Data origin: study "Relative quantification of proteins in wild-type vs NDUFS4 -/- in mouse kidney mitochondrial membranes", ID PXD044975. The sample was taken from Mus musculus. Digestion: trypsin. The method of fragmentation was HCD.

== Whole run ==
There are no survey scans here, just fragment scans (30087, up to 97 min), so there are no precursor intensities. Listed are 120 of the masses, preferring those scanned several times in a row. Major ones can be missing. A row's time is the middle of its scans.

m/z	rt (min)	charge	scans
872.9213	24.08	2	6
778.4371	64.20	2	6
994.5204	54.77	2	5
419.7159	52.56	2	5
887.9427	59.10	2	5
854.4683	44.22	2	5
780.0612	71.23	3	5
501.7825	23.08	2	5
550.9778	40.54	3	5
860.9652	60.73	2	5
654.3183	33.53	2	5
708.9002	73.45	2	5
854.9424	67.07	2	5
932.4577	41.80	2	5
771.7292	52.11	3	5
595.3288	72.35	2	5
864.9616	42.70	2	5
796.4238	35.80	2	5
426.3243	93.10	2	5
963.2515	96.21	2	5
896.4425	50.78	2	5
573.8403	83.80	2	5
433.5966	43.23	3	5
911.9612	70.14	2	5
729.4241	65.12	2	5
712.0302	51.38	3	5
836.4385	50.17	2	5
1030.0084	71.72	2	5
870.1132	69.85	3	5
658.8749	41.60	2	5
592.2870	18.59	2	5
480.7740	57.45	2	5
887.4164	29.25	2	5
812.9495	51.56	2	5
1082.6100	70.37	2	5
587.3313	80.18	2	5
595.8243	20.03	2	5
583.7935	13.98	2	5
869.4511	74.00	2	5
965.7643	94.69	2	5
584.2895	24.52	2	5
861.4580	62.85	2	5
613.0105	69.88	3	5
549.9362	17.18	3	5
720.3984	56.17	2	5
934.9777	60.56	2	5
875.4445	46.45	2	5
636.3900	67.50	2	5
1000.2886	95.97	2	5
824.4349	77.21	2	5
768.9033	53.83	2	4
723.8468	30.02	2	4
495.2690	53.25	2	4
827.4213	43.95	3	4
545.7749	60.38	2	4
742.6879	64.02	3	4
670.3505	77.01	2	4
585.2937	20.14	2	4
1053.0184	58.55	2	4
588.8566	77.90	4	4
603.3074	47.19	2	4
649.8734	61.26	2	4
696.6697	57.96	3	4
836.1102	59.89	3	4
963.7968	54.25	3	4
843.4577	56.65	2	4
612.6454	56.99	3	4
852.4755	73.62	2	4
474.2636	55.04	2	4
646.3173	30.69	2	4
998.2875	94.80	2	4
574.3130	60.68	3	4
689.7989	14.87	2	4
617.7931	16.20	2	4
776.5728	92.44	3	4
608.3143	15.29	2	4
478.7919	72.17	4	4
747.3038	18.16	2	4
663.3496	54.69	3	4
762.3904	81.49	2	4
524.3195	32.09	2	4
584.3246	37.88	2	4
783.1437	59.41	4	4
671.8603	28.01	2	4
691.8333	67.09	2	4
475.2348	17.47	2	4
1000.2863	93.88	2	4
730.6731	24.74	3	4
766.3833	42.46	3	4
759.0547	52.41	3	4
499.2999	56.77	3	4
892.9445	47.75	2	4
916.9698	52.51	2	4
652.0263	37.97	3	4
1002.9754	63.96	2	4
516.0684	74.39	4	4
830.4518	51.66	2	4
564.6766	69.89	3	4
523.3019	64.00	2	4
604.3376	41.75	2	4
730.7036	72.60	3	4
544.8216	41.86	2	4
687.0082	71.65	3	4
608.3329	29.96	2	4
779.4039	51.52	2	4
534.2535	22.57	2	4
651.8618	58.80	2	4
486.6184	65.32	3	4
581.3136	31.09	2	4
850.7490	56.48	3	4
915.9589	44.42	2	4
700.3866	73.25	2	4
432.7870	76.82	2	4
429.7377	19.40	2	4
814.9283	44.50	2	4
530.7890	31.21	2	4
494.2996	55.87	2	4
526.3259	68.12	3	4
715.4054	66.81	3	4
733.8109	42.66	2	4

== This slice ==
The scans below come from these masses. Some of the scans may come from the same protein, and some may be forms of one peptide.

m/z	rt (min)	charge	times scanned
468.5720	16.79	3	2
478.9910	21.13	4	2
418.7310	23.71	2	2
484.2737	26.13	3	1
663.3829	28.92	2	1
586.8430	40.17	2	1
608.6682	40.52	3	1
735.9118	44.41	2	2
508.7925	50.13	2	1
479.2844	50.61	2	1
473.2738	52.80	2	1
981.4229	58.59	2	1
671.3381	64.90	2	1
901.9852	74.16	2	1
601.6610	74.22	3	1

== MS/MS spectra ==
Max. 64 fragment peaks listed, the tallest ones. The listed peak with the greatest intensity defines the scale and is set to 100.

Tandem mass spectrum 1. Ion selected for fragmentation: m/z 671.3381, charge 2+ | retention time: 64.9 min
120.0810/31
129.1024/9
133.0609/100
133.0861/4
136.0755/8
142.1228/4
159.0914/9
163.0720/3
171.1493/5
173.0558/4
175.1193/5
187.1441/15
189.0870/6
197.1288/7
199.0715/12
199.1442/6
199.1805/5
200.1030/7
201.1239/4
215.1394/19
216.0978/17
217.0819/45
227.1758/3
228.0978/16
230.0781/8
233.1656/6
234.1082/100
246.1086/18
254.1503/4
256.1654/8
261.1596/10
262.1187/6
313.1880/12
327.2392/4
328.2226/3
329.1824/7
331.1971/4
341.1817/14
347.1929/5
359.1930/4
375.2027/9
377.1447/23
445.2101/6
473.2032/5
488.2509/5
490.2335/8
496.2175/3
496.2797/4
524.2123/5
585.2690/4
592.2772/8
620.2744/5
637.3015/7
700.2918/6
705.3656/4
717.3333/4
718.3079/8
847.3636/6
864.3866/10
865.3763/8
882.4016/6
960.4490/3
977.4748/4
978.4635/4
Best match: SGTIFDNFLITN - secure, 99%
Source protein: Calreticulin (Calr, P14211)
Fragment assignments:
120.0810/31 imm. F
129.1024/9 ?
133.0609/100 y1
133.0861/4 ?
136.0755/8 ?
142.1228/4 ?
159.0914/9 ?
163.0720/3 ?
171.1493/5 ?
173.0558/4 ?
175.1193/5 ?
187.1441/15 internal TI-CO
189.0870/6 ?
197.1288/7 internal TI-H2O
199.0715/12 ?
199.1442/6 ?
199.1805/5 internal LI-CO
200.1030/7 ?
201.1239/4 ?
215.1394/19 internal TI
216.0978/17 y2-H2O
217.0819/45 y2-NH3
227.1758/3 internal LI
228.0978/16 b3-H2O
230.0781/8 internal DN
233.1656/6 internal IF-CO
234.1082/100 y2
246.1086/18 b3
254.1503/4 ?
256.1654/8 ?
261.1596/10 internal IF
262.1187/6 internal NF
313.1880/12 ?
327.2392/4 ?
328.2226/3 internal LIT
329.1824/7 y3-H2O
331.1971/4 a4
341.1817/14 b4-H2O
347.1929/5 y3
359.1930/4 b4
375.2027/9 internal NFL
377.1447/23 internal FDN
445.2101/6 ?
473.2032/5 ?
488.2509/5 b5-H2O
490.2335/8 internal IFDN
496.2175/3 ?
496.2797/4 ?
524.2123/5 internal FDNF
585.2690/4 ?
592.2772/8 ?
620.2744/5 ?
637.3015/7 ?
700.2918/6 ?
705.3656/4 ?
717.3333/4 ?
718.3079/8 b7-NH3
847.3636/6 ?
864.3866/10 b8-H2O
865.3763/8 b8-NH3
882.4016/6 b8
960.4490/3 ?
977.4748/4 b9-H2O
978.4635/4 b9-NH3

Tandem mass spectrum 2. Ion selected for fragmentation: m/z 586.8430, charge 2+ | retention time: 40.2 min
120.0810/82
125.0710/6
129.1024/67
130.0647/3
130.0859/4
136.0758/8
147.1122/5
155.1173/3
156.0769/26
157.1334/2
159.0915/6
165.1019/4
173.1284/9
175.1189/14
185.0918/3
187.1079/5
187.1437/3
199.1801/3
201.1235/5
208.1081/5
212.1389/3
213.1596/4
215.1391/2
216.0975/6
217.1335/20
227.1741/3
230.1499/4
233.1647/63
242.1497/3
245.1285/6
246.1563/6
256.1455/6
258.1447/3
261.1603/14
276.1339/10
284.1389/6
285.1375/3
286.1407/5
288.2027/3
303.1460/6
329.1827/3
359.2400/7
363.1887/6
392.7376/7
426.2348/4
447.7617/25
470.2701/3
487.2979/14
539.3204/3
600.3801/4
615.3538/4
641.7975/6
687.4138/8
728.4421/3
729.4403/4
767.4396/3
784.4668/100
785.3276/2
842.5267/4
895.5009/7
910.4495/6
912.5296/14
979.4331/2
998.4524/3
Best match: LFQPSIQLAR - secure, 99%
Source protein: Glutathione hydrolase 1 proenzyme (Ggt1, Q60928)
Fragment assignments:
120.0810/82 imm. F
125.0710/6 ?
129.1024/67 ?
130.0647/3 ?
130.0859/4 ?
136.0758/8 ?
147.1122/5 ?
155.1173/3 ?
156.0769/26 ?
157.1334/2 ?
159.0915/6 ?
165.1019/4 ?
173.1284/9 internal SI-CO
175.1189/14 y1
185.0918/3 internal PS
187.1079/5 ?
187.1437/3 ?
199.1801/3 ?
201.1235/5 internal SI
208.1081/5 ?
212.1389/3 ?
213.1596/4 ?
215.1391/2 ?
216.0975/6 ?
217.1335/20 ?
227.1741/3 ?
230.1499/4 ?
233.1647/63 a2
242.1497/3 internal IQ
245.1285/6 ?
246.1563/6 y2
256.1455/6 ?
258.1447/3 ?
261.1603/14 b2
276.1339/10 internal FQ
284.1389/6 ?
285.1375/3 ?
286.1407/5 ?
288.2027/3 ?
303.1460/6 ?
329.1827/3 internal SIQ
359.2400/7 y3
363.1887/6 ?
392.7376/7 y7^2
426.2348/4 internal QPSI
447.7617/25 y8-H2O^2
470.2701/3 y4-NH3
487.2979/14 y4
539.3204/3 internal PSIQL
600.3801/4 y5
615.3538/4 ?
641.7975/6 ?
687.4138/8 y6
728.4421/3 ?
729.4403/4 ?
767.4396/3 y7-NH3
784.4668/100 y7
785.3276/2 ?
842.5267/4 ?
895.5009/7 y8-NH3
910.4495/6 ?
912.5296/14 y8
979.4331/2 ?
998.4524/3 ?

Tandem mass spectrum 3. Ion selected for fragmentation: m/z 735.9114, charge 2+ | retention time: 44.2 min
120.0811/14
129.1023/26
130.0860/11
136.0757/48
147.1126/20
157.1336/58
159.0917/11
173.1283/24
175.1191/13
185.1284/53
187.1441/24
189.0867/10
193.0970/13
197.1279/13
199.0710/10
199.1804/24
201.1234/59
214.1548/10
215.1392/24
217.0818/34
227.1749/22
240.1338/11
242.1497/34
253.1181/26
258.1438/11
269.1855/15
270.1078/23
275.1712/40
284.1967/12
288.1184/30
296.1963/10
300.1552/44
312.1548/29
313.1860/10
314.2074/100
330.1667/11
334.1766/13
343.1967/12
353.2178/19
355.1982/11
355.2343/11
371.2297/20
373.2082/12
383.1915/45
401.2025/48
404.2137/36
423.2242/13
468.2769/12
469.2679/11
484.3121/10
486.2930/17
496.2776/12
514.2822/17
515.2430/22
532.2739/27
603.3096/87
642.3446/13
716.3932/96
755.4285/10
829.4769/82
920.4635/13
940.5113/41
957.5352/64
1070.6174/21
Best match: LADTLQILAQEGAK - secure, 99%
Source protein: Glutathione hydrolase 1 proenzyme (Ggt1, Q60928)
Fragment assignments:
120.0811/14 ?
129.1023/26 y1-H2O
130.0860/11 y1-NH3
136.0757/48 ?
147.1126/20 y1
157.1336/58 a2
159.0917/11 ?
173.1283/24 ?
175.1191/13 ?
185.1284/53 b2
187.1441/24 internal TL-CO
189.0867/10 internal DT-CO
193.0970/13 ?
197.1279/13 internal TL-H2O
199.0710/10 internal DT-H2O
199.1804/24 internal IL-CO
201.1234/59 y2-NH3
214.1548/10 internal LQ-CO
215.1392/24 internal TL
217.0818/34 internal DT
227.1749/22 internal IL
240.1338/11 ?
242.1497/34 internal LQ
253.1181/26 ?
258.1438/11 y3-NH3
269.1855/15 ?
270.1078/23 internal ADT-H2O
275.1712/40 y3
284.1967/12 ?
288.1184/30 internal ADT
296.1963/10 ?
300.1552/44 b3
312.1548/29 internal DTL-H2O
313.1860/10 internal LAQ
314.2074/100 ?
330.1667/11 internal DTL
334.1766/13 ?
343.1967/12 internal TLQ
353.2178/19 ?
355.1982/11 ?
355.2343/11 internal LQI
371.2297/20 ?
373.2082/12 a4
383.1915/45 b4-H2O
401.2025/48 b4
404.2137/36 y4
423.2242/13 ?
468.2769/12 ?
469.2679/11 ?
484.3121/10 ?
486.2930/17 a5
496.2776/12 b5-H2O
514.2822/17 b5
515.2430/22 y5-NH3
532.2739/27 y5
603.3096/87 y6
642.3446/13 b6
716.3932/96 y7
755.4285/10 b7
829.4769/82 y8
920.4635/13 ?
940.5113/41 y9-NH3
957.5352/64 y9
1070.6174/21 y10

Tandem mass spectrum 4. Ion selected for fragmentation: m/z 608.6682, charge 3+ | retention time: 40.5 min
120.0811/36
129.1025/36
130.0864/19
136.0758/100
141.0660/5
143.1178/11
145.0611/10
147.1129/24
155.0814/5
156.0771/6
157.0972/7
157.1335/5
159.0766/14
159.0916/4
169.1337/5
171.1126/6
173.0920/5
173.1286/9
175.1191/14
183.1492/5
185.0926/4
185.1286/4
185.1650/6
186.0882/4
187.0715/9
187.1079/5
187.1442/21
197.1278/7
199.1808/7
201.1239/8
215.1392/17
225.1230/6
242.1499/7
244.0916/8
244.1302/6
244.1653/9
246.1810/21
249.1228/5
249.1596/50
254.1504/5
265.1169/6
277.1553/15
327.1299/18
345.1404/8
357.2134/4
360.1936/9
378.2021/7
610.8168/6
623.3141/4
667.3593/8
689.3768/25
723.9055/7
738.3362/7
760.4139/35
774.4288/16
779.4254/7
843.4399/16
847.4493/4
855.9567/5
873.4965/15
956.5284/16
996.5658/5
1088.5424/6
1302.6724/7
Best match: LYTLIVRPDNTYEVK - secure, 99%
Source protein: Calreticulin (Calr, P14211)
Fragment assignments:
120.0811/36 ?
129.1025/36 y1-H2O
130.0864/19 y1-NH3
136.0758/100 imm. Y
141.0660/5 ?
143.1178/11 ?
145.0611/10 ?
147.1129/24 y1
155.0814/5 ?
156.0771/6 ?
157.0972/7 ?
157.1335/5 ?
159.0766/14 ?
159.0916/4 ?
169.1337/5 ?
171.1126/6 ?
173.0920/5 ?
173.1286/9 ?
175.1191/14 ?
183.1492/5 ?
185.0926/4 ?
185.1286/4 ?
185.1650/6 ?
186.0882/4 ?
187.0715/9 ?
187.1079/5 ?
187.1442/21 ?
197.1278/7 ?
199.1808/7 ?
201.1239/8 ?
215.1392/17 ?
225.1230/6 ?
242.1499/7 ?
244.0916/8 ?
244.1302/6 ?
244.1653/9 ?
246.1810/21 y2
249.1228/5 ?
249.1596/50 a2
254.1504/5 ?
265.1169/6 ?
277.1553/15 b2
327.1299/18 internal PDN
345.1404/8 ?
357.2134/4 y3-H2O
360.1936/9 b3-H2O
378.2021/7 b3
610.8168/6 y10^2
623.3141/4 ?
667.3593/8 y11^2
689.3768/25 ?
723.9055/7 y12^2
738.3362/7 ?
760.4139/35 ?
774.4288/16 y13^2
779.4254/7 ?
843.4399/16 ?
847.4493/4 y14-NH3^2
855.9567/5 y14^2
873.4965/15 ?
956.5284/16 ?
996.5658/5 ?
1088.5424/6 ?
1302.6724/7 ?

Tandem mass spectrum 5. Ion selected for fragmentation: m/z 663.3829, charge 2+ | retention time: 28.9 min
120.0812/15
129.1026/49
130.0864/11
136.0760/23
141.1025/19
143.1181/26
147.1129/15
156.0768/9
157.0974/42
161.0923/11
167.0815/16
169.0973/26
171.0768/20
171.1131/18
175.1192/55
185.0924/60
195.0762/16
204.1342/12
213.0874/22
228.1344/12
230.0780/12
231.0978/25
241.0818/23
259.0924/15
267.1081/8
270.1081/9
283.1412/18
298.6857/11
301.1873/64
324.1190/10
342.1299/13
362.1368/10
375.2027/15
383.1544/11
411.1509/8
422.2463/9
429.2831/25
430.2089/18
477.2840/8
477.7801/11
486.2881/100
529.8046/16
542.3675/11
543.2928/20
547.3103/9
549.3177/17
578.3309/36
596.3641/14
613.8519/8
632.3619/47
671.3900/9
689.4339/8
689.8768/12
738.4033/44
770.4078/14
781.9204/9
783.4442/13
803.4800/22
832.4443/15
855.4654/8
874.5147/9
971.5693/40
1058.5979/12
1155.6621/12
Best match: VAPSPANFIKPGK - secure, 99%
Source protein: Glutathione hydrolase 1 proenzyme (Ggt1, Q60928)
Fragment assignments:
120.0812/15 imm. F
129.1026/49 y1-H2O
130.0864/11 y1-NH3
136.0760/23 ?
141.1025/19 ?
143.1181/26 a2
147.1129/15 y1
156.0768/9 ?
157.0974/42 ?
161.0923/11 ?
167.0815/16 ?
169.0973/26 ?
171.0768/20 ?
171.1131/18 b2
175.1192/55 ?
185.0924/60 ?
195.0762/16 ?
204.1342/12 y2
213.0874/22 ?
228.1344/12 ?
230.0780/12 ?
231.0978/25 ?
241.0818/23 ?
259.0924/15 ?
267.1081/8 ?
270.1081/9 ?
283.1412/18 internal PAN
298.6857/11 ?
301.1873/64 y3
324.1190/10 ?
342.1299/13 ?
362.1368/10 ?
375.2027/15 internal NFI
383.1544/11 ?
411.1509/8 ?
422.2463/9 ?
429.2831/25 y4
430.2089/18 internal PANF
477.2840/8 ?
477.7801/11 y9-NH3^2
486.2881/100 y9^2
529.8046/16 y10^2
542.3675/11 y5
543.2928/20 internal PANFI
547.3103/9 ?
549.3177/17 ?
578.3309/36 y11^2
596.3641/14 ?
613.8519/8 y12^2
632.3619/47 ?
671.3900/9 internal PANFIK
689.4339/8 y6
689.8768/12 ?
738.4033/44 ?
770.4078/14 ?
781.9204/9 ?
783.4442/13 ?
803.4800/22 y7
832.4443/15 ?
855.4654/8 ?
874.5147/9 y8
971.5693/40 y9
1058.5979/12 y10
1155.6621/12 y11

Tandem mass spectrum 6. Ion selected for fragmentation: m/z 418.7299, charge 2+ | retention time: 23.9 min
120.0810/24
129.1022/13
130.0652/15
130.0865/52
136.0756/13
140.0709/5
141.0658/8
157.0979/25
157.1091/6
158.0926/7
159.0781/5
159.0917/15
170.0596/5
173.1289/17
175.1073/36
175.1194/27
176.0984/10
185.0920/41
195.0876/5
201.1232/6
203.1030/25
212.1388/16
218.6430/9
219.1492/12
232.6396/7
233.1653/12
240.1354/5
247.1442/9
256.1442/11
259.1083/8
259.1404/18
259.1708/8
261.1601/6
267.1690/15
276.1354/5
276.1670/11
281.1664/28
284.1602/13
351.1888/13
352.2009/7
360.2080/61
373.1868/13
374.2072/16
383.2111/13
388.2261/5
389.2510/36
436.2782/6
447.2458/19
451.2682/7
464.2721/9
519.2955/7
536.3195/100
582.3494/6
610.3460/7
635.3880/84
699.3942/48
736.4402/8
Best match: HGRLPWA - secure, 98%
Source protein: Glutathione hydrolase 1 proenzyme (Ggt1, Q60928) (or a close relative)
Fragment assignments:
120.0810/24 ?
129.1022/13 ?
130.0652/15 ?
130.0865/52 ?
136.0756/13 ?
140.0709/5 ?
141.0658/8 ?
157.0979/25 ?
157.1091/6 ?
158.0926/7 ?
159.0781/5 ?
159.0917/15 imm. W
170.0596/5 ?
173.1289/17 ?
175.1073/36 ?
175.1194/27 ?
176.0984/10 ?
185.0920/41 ?
195.0876/5 b2
201.1232/6 ?
203.1030/25 ?
212.1388/16 ?
218.6430/9 ?
219.1492/12 ?
232.6396/7 b4^2
233.1653/12 ?
240.1354/5 ?
247.1442/9 ?
256.1442/11 ?
259.1083/8 ?
259.1404/18 ?
259.1708/8 ?
261.1601/6 ?
267.1690/15 ?
276.1354/5 y2
276.1670/11 ?
281.1664/28 b5^2
284.1602/13 ?
351.1888/13 b3
352.2009/7 ?
360.2080/61 ?
373.1868/13 y3
374.2072/16 b6^2
383.2111/13 ?
388.2261/5 ?
389.2510/36 ?
436.2782/6 a4
447.2458/19 b4-NH3
451.2682/7 ?
464.2721/9 b4
519.2955/7 ?
536.3195/100 ?
582.3494/6 ?
610.3460/7 ?
635.3880/84 ?
699.3942/48 y6
736.4402/8 ?

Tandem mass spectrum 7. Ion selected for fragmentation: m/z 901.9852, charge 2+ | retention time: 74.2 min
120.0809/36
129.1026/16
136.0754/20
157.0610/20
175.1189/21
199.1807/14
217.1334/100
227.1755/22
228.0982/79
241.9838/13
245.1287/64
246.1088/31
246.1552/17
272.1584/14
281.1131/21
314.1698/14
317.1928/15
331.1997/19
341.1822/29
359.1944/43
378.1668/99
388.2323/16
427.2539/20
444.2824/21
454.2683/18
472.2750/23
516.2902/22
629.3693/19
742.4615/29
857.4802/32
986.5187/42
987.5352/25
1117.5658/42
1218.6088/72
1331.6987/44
Best match: SSALLLTMEDLLQAAAR - secure, 99%
Source protein: Peroxisomal ATPase PEX6 (Pex6, Q99LC9)
Fragment assignments:
120.0809/36 ?
129.1026/16 ?
136.0754/20 ?
157.0610/20 b2-H2O
175.1189/21 y1
199.1807/14 internal LL-CO
217.1334/100 ?
227.1755/22 internal LL
228.0982/79 b3-H2O
241.9838/13 ?
245.1287/64 ?
246.1088/31 b3
246.1552/17 y2
272.1584/14 internal SAL
281.1131/21 ?
314.1698/14 ?
317.1928/15 y3
331.1997/19 a4
341.1822/29 b4-H2O
359.1944/43 b4
378.1668/99 ?
388.2323/16 y4
427.2539/20 ?
444.2824/21 a5
454.2683/18 b5-H2O
472.2750/23 b5
516.2902/22 y5
629.3693/19 y6
742.4615/29 y7
857.4802/32 y8
986.5187/42 y9
987.5352/25 ?
1117.5658/42 y10
1218.6088/72 y11
1331.6987/44 y12

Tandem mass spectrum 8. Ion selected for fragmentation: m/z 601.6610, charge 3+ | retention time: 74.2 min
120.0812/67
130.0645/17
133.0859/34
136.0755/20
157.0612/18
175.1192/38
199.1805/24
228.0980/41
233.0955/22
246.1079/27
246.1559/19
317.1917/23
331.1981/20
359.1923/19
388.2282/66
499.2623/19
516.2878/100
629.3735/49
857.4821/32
Same neutral mass as scan 7, at another charge and at about the same time. The peaks in common include scan 7's b4, y1, y2, y3, y4, y5, y6 and y8.
Best match: SSALLLTMEDLLQAAAR - secure, 99%
Source protein: Peroxisomal ATPase PEX6 (Pex6, Q99LC9)
Fragment assignments:
120.0812/67 ?
130.0645/17 ?
133.0859/34 ?
136.0755/20 ?
157.0612/18 b2-H2O
175.1192/38 y1
199.1805/24 ?
228.0980/41 b3-H2O
233.0955/22 internal TM
246.1079/27 b3
246.1559/19 y2
317.1917/23 y3
331.1981/20 a4
359.1923/19 b4
388.2282/66 y4
499.2623/19 y5-NH3
516.2878/100 y5
629.3735/49 y6
857.4821/32 y8

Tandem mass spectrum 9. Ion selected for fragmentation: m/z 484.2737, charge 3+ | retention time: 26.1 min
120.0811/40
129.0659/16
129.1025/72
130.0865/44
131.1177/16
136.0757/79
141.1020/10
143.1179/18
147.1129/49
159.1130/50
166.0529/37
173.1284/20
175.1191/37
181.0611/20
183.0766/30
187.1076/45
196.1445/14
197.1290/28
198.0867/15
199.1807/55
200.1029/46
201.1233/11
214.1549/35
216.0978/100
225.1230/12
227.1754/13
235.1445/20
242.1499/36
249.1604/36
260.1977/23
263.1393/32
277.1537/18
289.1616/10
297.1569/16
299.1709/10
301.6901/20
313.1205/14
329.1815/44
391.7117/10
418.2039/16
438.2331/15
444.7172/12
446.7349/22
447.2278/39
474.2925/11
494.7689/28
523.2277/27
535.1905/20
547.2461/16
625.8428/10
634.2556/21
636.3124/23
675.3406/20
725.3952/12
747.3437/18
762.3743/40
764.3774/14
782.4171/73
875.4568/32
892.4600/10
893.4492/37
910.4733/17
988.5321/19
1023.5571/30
Best match: VSQILQGGGHDVIK - secure, 99%
Source protein: UDP-glucuronosyltransferase 3A1 (Ugt3a1, Q3UP75)
Fragment assignments:
120.0811/40 ?
129.0659/16 ?
129.1025/72 y1-H2O
130.0865/44 y1-NH3
131.1177/16 ?
136.0757/79 ?
141.1020/10 ?
143.1179/18 ?
147.1129/49 y1
159.1130/50 a2
166.0529/37 ?
173.1284/20 ?
175.1191/37 ?
181.0611/20 ?
183.0766/30 ?
187.1076/45 b2
196.1445/14 ?
197.1290/28 ?
198.0867/15 ?
199.1807/55 ?
200.1029/46 ?
201.1233/11 ?
214.1549/35 ?
216.0978/100 ?
225.1230/12 ?
227.1754/13 ?
235.1445/20 ?
242.1499/36 ?
249.1604/36 ?
260.1977/23 y2
263.1393/32 ?
277.1537/18 ?
289.1616/10 ?
297.1569/16 b3-H2O
299.1709/10 internal LQG
301.6901/20 ?
313.1205/14 ?
329.1815/44 internal SQI
391.7117/10 y8^2
418.2039/16 ?
438.2331/15 ?
444.7172/12 ?
446.7349/22 y9-H2O^2
447.2278/39 y9-NH3^2
474.2925/11 y4
494.7689/28 ?
523.2277/27 ?
535.1905/20 ?
547.2461/16 ?
625.8428/10 ?
634.2556/21 ?
636.3124/23 ?
675.3406/20 ?
725.3952/12 y7
747.3437/18 ?
762.3743/40 ?
764.3774/14 ?
782.4171/73 y8
875.4568/32 ?
892.4600/10 y9-H2O
893.4492/37 y9-NH3
910.4733/17 y9
988.5321/19 ?
1023.5571/30 y10

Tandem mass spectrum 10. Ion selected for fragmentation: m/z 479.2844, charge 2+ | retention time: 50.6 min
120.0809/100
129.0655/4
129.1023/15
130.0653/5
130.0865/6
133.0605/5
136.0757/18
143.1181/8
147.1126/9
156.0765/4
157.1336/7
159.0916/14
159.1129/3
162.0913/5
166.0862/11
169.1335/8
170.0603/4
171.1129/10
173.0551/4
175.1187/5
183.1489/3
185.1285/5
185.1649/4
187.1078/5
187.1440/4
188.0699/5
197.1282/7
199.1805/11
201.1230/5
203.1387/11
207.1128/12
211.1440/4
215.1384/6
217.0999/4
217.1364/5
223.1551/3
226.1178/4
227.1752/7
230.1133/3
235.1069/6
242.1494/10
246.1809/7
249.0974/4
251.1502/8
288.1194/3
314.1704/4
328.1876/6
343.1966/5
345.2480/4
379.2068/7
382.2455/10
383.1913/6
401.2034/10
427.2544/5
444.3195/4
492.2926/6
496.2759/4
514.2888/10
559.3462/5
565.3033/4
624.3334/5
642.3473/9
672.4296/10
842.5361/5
Compared with scan 3, the neutral mass is about 513.25 Da lighter. Recurring here: scan 3's b2, b4, b5 and b6. Shifted by that mass: that scan's y7 to 203.1387 (y2 here).
Best match: LADTLQILA - favoured, 80%
Source protein: Glutathione hydrolase 1 proenzyme (Ggt1, Q60928), if the peptide is right
Fragment assignments:
120.0809/100 ?
129.0655/4 ?
129.1023/15 ?
130.0653/5 ?
130.0865/6 ?
133.0605/5 ?
136.0757/18 ?
143.1181/8 ?
147.1126/9 ?
156.0765/4 ?
157.1336/7 a2
159.0916/14 ?
159.1129/3 ?
162.0913/5 ?
166.0862/11 ?
169.1335/8 ?
170.0603/4 ?
171.1129/10 ?
173.0551/4 ?
175.1187/5 ?
183.1489/3 ?
185.1285/5 b2
185.1649/4 ?
187.1078/5 ?
187.1440/4 ?
188.0699/5 ?
197.1282/7 ?
199.1805/11 ?
201.1230/5 ?
203.1387/11 y2
207.1128/12 ?
211.1440/4 ?
215.1384/6 ?
217.0999/4 ?
217.1364/5 ?
223.1551/3 ?
226.1178/4 ?
227.1752/7 ?
230.1133/3 ?
235.1069/6 ?
242.1494/10 ?
246.1809/7 ?
249.0974/4 ?
251.1502/8 ?
288.1194/3 ?
314.1704/4 ?
328.1876/6 ?
343.1966/5 ?
345.2480/4 ?
379.2068/7 ?
382.2455/10 ?
383.1913/6 b4-H2O
401.2034/10 b4
427.2544/5 y4-NH3
444.3195/4 ?
492.2926/6 ?
496.2759/4 b5-H2O
514.2888/10 b5
559.3462/5 ?
565.3033/4 ?
624.3334/5 b6-H2O
642.3473/9 b6
672.4296/10 ?
842.5361/5 ?

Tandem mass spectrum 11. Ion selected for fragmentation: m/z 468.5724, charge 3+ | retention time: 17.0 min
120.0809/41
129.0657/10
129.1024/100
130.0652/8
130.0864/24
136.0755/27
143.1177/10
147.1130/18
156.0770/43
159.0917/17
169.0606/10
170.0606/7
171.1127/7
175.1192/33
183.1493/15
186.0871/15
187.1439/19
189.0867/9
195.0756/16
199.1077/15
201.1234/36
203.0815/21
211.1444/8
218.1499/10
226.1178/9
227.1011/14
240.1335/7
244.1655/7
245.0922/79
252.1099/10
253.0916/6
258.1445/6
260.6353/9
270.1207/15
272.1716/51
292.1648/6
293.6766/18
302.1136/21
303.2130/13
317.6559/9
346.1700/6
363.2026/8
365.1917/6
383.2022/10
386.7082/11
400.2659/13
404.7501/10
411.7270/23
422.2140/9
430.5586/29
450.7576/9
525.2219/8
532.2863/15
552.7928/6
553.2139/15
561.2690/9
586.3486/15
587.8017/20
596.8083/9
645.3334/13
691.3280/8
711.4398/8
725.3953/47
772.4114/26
Best match: NPEYKGEWKPR - secure, 99%
Source protein: Calreticulin (Calr, P14211)
Fragment assignments:
120.0809/41 ?
129.0657/10 ?
129.1024/100 ?
130.0652/8 ?
130.0864/24 ?
136.0755/27 imm. Y
143.1177/10 ?
147.1130/18 ?
156.0770/43 ?
159.0917/17 imm. W
169.0606/10 ?
170.0606/7 ?
171.1127/7 ?
175.1192/33 y1
183.1493/15 ?
186.0871/15 ?
187.1439/19 ?
189.0867/9 ?
195.0756/16 b2-NH3
199.1077/15 ?
201.1234/36 ?
203.0815/21 ?
211.1444/8 ?
218.1499/10 ?
226.1178/9 ?
227.1011/14 ?
240.1335/7 ?
244.1655/7 ?
245.0922/79 ?
252.1099/10 ?
253.0916/6 ?
258.1445/6 ?
260.6353/9 ?
270.1207/15 ?
272.1716/51 y2
292.1648/6 ?
293.6766/18 y4^2
302.1136/21 ?
303.2130/13 ?
317.6559/9 ?
346.1700/6 ?
363.2026/8 ?
365.1917/6 ?
383.2022/10 ?
386.7082/11 y6^2
400.2659/13 y3
404.7501/10 ?
411.7270/23 ?
422.2140/9 ?
430.5586/29 y10^3
450.7576/9 y7^2
525.2219/8 ?
532.2863/15 y8^2
552.7928/6 ?
553.2139/15 ?
561.2690/9 ?
586.3486/15 y4
587.8017/20 y9-H2O^2
596.8083/9 y9^2
645.3334/13 y10^2
691.3280/8 ?
711.4398/8 ?
725.3953/47 ?
772.4114/26 y6

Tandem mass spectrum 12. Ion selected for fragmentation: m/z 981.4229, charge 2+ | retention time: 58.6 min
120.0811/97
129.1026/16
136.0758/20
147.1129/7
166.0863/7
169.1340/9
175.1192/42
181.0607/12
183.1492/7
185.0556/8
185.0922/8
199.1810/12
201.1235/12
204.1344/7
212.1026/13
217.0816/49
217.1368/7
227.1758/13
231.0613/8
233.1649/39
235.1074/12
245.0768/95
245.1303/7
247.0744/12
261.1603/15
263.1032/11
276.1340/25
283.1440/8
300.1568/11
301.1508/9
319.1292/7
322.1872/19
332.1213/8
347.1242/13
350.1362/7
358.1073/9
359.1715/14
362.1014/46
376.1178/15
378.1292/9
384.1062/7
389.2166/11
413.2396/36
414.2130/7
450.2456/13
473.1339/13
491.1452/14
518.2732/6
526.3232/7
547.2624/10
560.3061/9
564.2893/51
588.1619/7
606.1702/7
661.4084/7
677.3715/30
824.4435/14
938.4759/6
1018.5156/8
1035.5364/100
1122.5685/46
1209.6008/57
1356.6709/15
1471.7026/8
Best match: DEMDDFSSPNFINQFR - secure, 99%
Source protein: Glutathione hydrolase 1 proenzyme (Ggt1, Q60928)
Fragment assignments:
120.0811/97 imm. F
129.1026/16 ?
136.0758/20 ?
147.1129/7 ?
166.0863/7 ?
169.1340/9 ?
175.1192/42 y1
181.0607/12 ?
183.1492/7 ?
185.0556/8 ?
185.0922/8 internal SP
199.1810/12 ?
201.1235/12 ?
204.1344/7 ?
212.1026/13 internal PN
217.0816/49 a2
217.1368/7 ?
227.1758/13 ?
231.0613/8 internal DD
233.1649/39 internal FI-CO
235.1074/12 internal FS
245.0768/95 b2
245.1303/7 ?
247.0744/12 internal MD
261.1603/15 internal FI
263.1032/11 internal DF
276.1340/25 internal QF
283.1440/8 ?
300.1568/11 ?
301.1508/9 ?
319.1292/7 ?
322.1872/19 y2
332.1213/8 internal DFS-H2O
347.1242/13 ?
350.1362/7 internal DFS
358.1073/9 b3-H2O
359.1715/14 internal PNF
362.1014/46 internal MDD
376.1178/15 b3
378.1292/9 internal DDF
384.1062/7 ?
389.2166/11 ?
413.2396/36 ?
414.2130/7 ?
450.2456/13 y3
473.1339/13 b4-H2O
491.1452/14 b4
518.2732/6 y8^2
526.3232/7 ?
547.2624/10 y4-NH3
560.3061/9 ?
564.2893/51 y4
588.1619/7 b5-H2O
606.1702/7 b5
661.4084/7 ?
677.3715/30 y5
824.4435/14 y6
938.4759/6 y7
1018.5156/8 y8-NH3
1035.5364/100 y8
1122.5685/46 y9
1209.6008/57 y10
1356.6709/15 y11
1471.7026/8 y12

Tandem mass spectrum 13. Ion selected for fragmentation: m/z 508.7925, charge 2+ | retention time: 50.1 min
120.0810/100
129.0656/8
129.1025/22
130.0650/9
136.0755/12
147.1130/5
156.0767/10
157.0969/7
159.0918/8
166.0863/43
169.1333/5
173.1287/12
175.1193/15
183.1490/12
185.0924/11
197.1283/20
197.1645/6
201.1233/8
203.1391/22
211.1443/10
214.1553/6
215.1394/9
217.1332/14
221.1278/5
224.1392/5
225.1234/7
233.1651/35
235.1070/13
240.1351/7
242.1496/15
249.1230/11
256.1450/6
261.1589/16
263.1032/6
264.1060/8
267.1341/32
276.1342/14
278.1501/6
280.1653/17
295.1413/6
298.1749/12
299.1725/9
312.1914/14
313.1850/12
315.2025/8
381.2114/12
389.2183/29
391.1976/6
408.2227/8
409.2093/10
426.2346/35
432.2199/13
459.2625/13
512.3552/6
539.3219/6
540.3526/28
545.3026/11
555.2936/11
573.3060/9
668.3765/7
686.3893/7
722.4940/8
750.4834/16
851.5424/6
Best match: LFQPSIQLA - favoured, 70%
Source protein: Glutathione hydrolase 1 proenzyme (Ggt1, Q60928), if the peptide is right
Fragment assignments:
120.0810/100 imm. F
129.0656/8 ?
129.1025/22 ?
130.0650/9 ?
136.0755/12 ?
147.1130/5 ?
156.0767/10 ?
157.0969/7 ?
159.0918/8 ?
166.0863/43 ?
169.1333/5 ?
173.1287/12 ?
175.1193/15 ?
183.1490/12 ?
185.0924/11 ?
197.1283/20 ?
197.1645/6 ?
201.1233/8 ?
203.1391/22 y2
211.1443/10 ?
214.1553/6 ?
215.1394/9 ?
217.1332/14 ?
221.1278/5 ?
224.1392/5 ?
225.1234/7 ?
233.1651/35 a2
235.1070/13 ?
240.1351/7 ?
242.1496/15 ?
249.1230/11 ?
256.1450/6 ?
261.1589/16 b2
263.1032/6 ?
264.1060/8 ?
267.1341/32 ?
276.1342/14 ?
278.1501/6 ?
280.1653/17 internal PSI-H2O
295.1413/6 ?
298.1749/12 internal PSI
299.1725/9 ?
312.1914/14 ?
313.1850/12 y3-H2O
315.2025/8 ?
381.2114/12 ?
389.2183/29 b3
391.1976/6 ?
408.2227/8 ?
409.2093/10 ?
426.2346/35 internal QPSI
432.2199/13 ?
459.2625/13 ?
512.3552/6 ?
539.3219/6 internal PSIQL
540.3526/28 ?
545.3026/11 ?
555.2936/11 b5-H2O
573.3060/9 b5
668.3765/7 b6-H2O
686.3893/7 b6
722.4940/8 ?
750.4834/16 ?
851.5424/6 ?

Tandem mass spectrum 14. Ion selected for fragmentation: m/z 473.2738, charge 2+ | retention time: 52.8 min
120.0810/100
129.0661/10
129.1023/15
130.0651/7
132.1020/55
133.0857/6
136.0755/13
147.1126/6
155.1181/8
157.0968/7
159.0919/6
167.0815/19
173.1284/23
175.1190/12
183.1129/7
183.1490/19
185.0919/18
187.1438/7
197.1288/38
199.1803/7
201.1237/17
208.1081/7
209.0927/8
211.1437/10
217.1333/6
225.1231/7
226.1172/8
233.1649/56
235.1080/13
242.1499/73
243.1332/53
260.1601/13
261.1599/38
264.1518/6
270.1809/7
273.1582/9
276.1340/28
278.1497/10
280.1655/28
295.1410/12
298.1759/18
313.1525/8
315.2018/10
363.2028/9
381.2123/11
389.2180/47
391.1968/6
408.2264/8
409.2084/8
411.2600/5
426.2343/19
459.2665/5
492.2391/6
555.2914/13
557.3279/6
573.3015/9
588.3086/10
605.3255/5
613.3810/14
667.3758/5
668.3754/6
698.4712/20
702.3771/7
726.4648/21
Compared with scan 2, this peptide measures about 227.14 Da lighter. Recurring here: that scan's b2. Moved by the same mass: scan 2's y3 to 132.1020 (y1 here), y4 to 260.1601 (y2 here), y7 to 557.3279 (y5 here).
Best match: LFQPSIQL - secure, 98%
Source protein: Glutathione hydrolase 1 proenzyme (Ggt1, Q60928)
Fragment assignments:
120.0810/100 imm. F
129.0661/10 ?
129.1023/15 ?
130.0651/7 ?
132.1020/55 y1
133.0857/6 ?
136.0755/13 ?
147.1126/6 ?
155.1181/8 ?
157.0968/7 ?
159.0919/6 ?
167.0815/19 ?
173.1284/23 ?
175.1190/12 ?
183.1129/7 ?
183.1490/19 ?
185.0919/18 ?
187.1438/7 ?
197.1288/38 ?
199.1803/7 ?
201.1237/17 ?
208.1081/7 ?
209.0927/8 ?
211.1437/10 ?
217.1333/6 ?
225.1231/7 ?
226.1172/8 ?
233.1649/56 a2
235.1080/13 ?
242.1499/73 y2-H2O
243.1332/53 y2-NH3
260.1601/13 y2
261.1599/38 b2
264.1518/6 ?
270.1809/7 ?
273.1582/9 ?
276.1340/28 ?
278.1497/10 ?
280.1655/28 internal PSI-H2O
295.1410/12 internal QPS-H2O
298.1759/18 internal PSI
313.1525/8 internal QPS
315.2018/10 ?
363.2028/9 ?
381.2123/11 ?
389.2180/47 b3
391.1968/6 ?
408.2264/8 ?
409.2084/8 ?
411.2600/5 ?
426.2343/19 internal QPSI
459.2665/5 ?
492.2391/6 ?
555.2914/13 b5-H2O
557.3279/6 y5
573.3015/9 b5
588.3086/10 ?
605.3255/5 ?
613.3810/14 ?
667.3758/5 y6-H2O
668.3754/6 b6-H2O
698.4712/20 ?
702.3771/7 ?
726.4648/21 ?

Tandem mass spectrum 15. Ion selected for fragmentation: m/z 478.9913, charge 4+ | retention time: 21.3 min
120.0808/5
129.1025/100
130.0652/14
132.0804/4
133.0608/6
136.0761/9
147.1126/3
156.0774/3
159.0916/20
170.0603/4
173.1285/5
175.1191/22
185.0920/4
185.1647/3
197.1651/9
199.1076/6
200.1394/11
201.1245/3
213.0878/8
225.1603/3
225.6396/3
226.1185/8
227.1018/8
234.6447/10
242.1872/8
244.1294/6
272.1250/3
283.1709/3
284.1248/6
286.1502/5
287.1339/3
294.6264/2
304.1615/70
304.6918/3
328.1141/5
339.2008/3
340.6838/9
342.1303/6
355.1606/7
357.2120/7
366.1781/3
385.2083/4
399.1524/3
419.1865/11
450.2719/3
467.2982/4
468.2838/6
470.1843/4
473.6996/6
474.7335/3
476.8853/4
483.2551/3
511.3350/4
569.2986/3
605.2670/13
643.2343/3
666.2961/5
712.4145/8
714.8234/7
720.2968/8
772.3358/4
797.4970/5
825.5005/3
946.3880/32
Best match: KIKDPDAAKPEDWDER - secure, 99%
Source protein: Calreticulin (Calr, P14211)
Fragment assignments:
120.0808/5 ?
129.1025/100 ?
130.0652/14 ?
132.0804/4 ?
133.0608/6 ?
136.0761/9 ?
147.1126/3 ?
156.0774/3 ?
159.0916/20 imm. W
170.0603/4 ?
173.1285/5 ?
175.1191/22 y1
185.0920/4 internal DP-CO
185.1647/3 ?
197.1651/9 ?
199.1076/6 internal PE-CO
200.1394/11 internal AK
201.1245/3 ?
213.0878/8 internal DP
225.1603/3 b2-NH3
225.6396/3 ?
226.1185/8 ?
227.1018/8 internal PE
234.6447/10 b4-NH3^2
242.1872/8 b2
244.1294/6 internal KD
272.1250/3 ?
283.1709/3 b5-NH3^2
284.1248/6 internal PDA
286.1502/5 y2-H2O
287.1339/3 y2-NH3
294.6264/2 y4-NH3^2
304.1615/70 y2
304.6918/3 ?
328.1141/5 internal DPD
339.2008/3 ?
340.6838/9 b6-NH3^2
342.1303/6 internal PED
355.1606/7 internal PDAA
357.2120/7 internal IKD
366.1781/3 ?
385.2083/4 ?
399.1524/3 internal DPDA
419.1865/11 y3
450.2719/3 ?
467.2982/4 b4-H2O
468.2838/6 b4-NH3
470.1843/4 ?
473.6996/6 y7^2
474.7335/3 prec-NH3^4
476.8853/4 y12^3
483.2551/3 internal PDAAK
511.3350/4 ?
569.2986/3 ?
605.2670/13 y4
643.2343/3 internal PEDWD
666.2961/5 y11^2
712.4145/8 ?
714.8234/7 y12^2
720.2968/8 y5
772.3358/4 y13^2
797.4970/5 ?
825.5005/3 ?
946.3880/32 y7

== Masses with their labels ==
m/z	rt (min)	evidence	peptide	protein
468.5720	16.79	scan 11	NPEYKGEWKPR	Calr
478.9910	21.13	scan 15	KIKDPDAAKPEDWDER	Calr
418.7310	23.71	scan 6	HGRLPWA	Ggt1 (or a close relative)
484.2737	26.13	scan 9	VSQILQGGGHDVIK	Ugt3a1
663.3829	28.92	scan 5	VAPSPANFIKPGK	Ggt1
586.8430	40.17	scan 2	LFQPSIQLAR	Ggt1
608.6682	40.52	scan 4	LYTLIVRPDNTYEVK	Calr
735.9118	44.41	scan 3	LADTLQILAQEGAK	Ggt1
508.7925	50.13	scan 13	LFQPSIQLA (uncertain)	Ggt1, if the peptide is right
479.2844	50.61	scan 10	LADTLQILA (uncertain)	Ggt1, if the peptide is right
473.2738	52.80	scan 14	LFQPSIQL	Ggt1
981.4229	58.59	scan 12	DEMDDFSSPNFINQFR	Ggt1
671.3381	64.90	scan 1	SGTIFDNFLITN	Calr
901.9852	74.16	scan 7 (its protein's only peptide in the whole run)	SSALLLTMEDLLQAAAR	Pex6 (rests on one peptide)
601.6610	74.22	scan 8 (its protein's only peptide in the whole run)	SSALLLTMEDLLQAAAR	Pex6 (rests on one peptide)

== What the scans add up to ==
- Scans 1, 4, 11 and 15: 4 peptides of Calreticulin (Calr, P14211). These scans cover residues 171-185, 207-222, 268-278 and 323-334 of its 416 residues.
- Scans 2, 3, 5, 6, 12 and 14: 6 peptides of Glutathione hydrolase 1 proenzyme (Ggt1, Q60928). These scans cover residues 147-153, 155-164, 212-225 and 418-446 of its 568 residues. 1 of the peptides could also come from a close relative. Scans 10 and 13 may belong here too.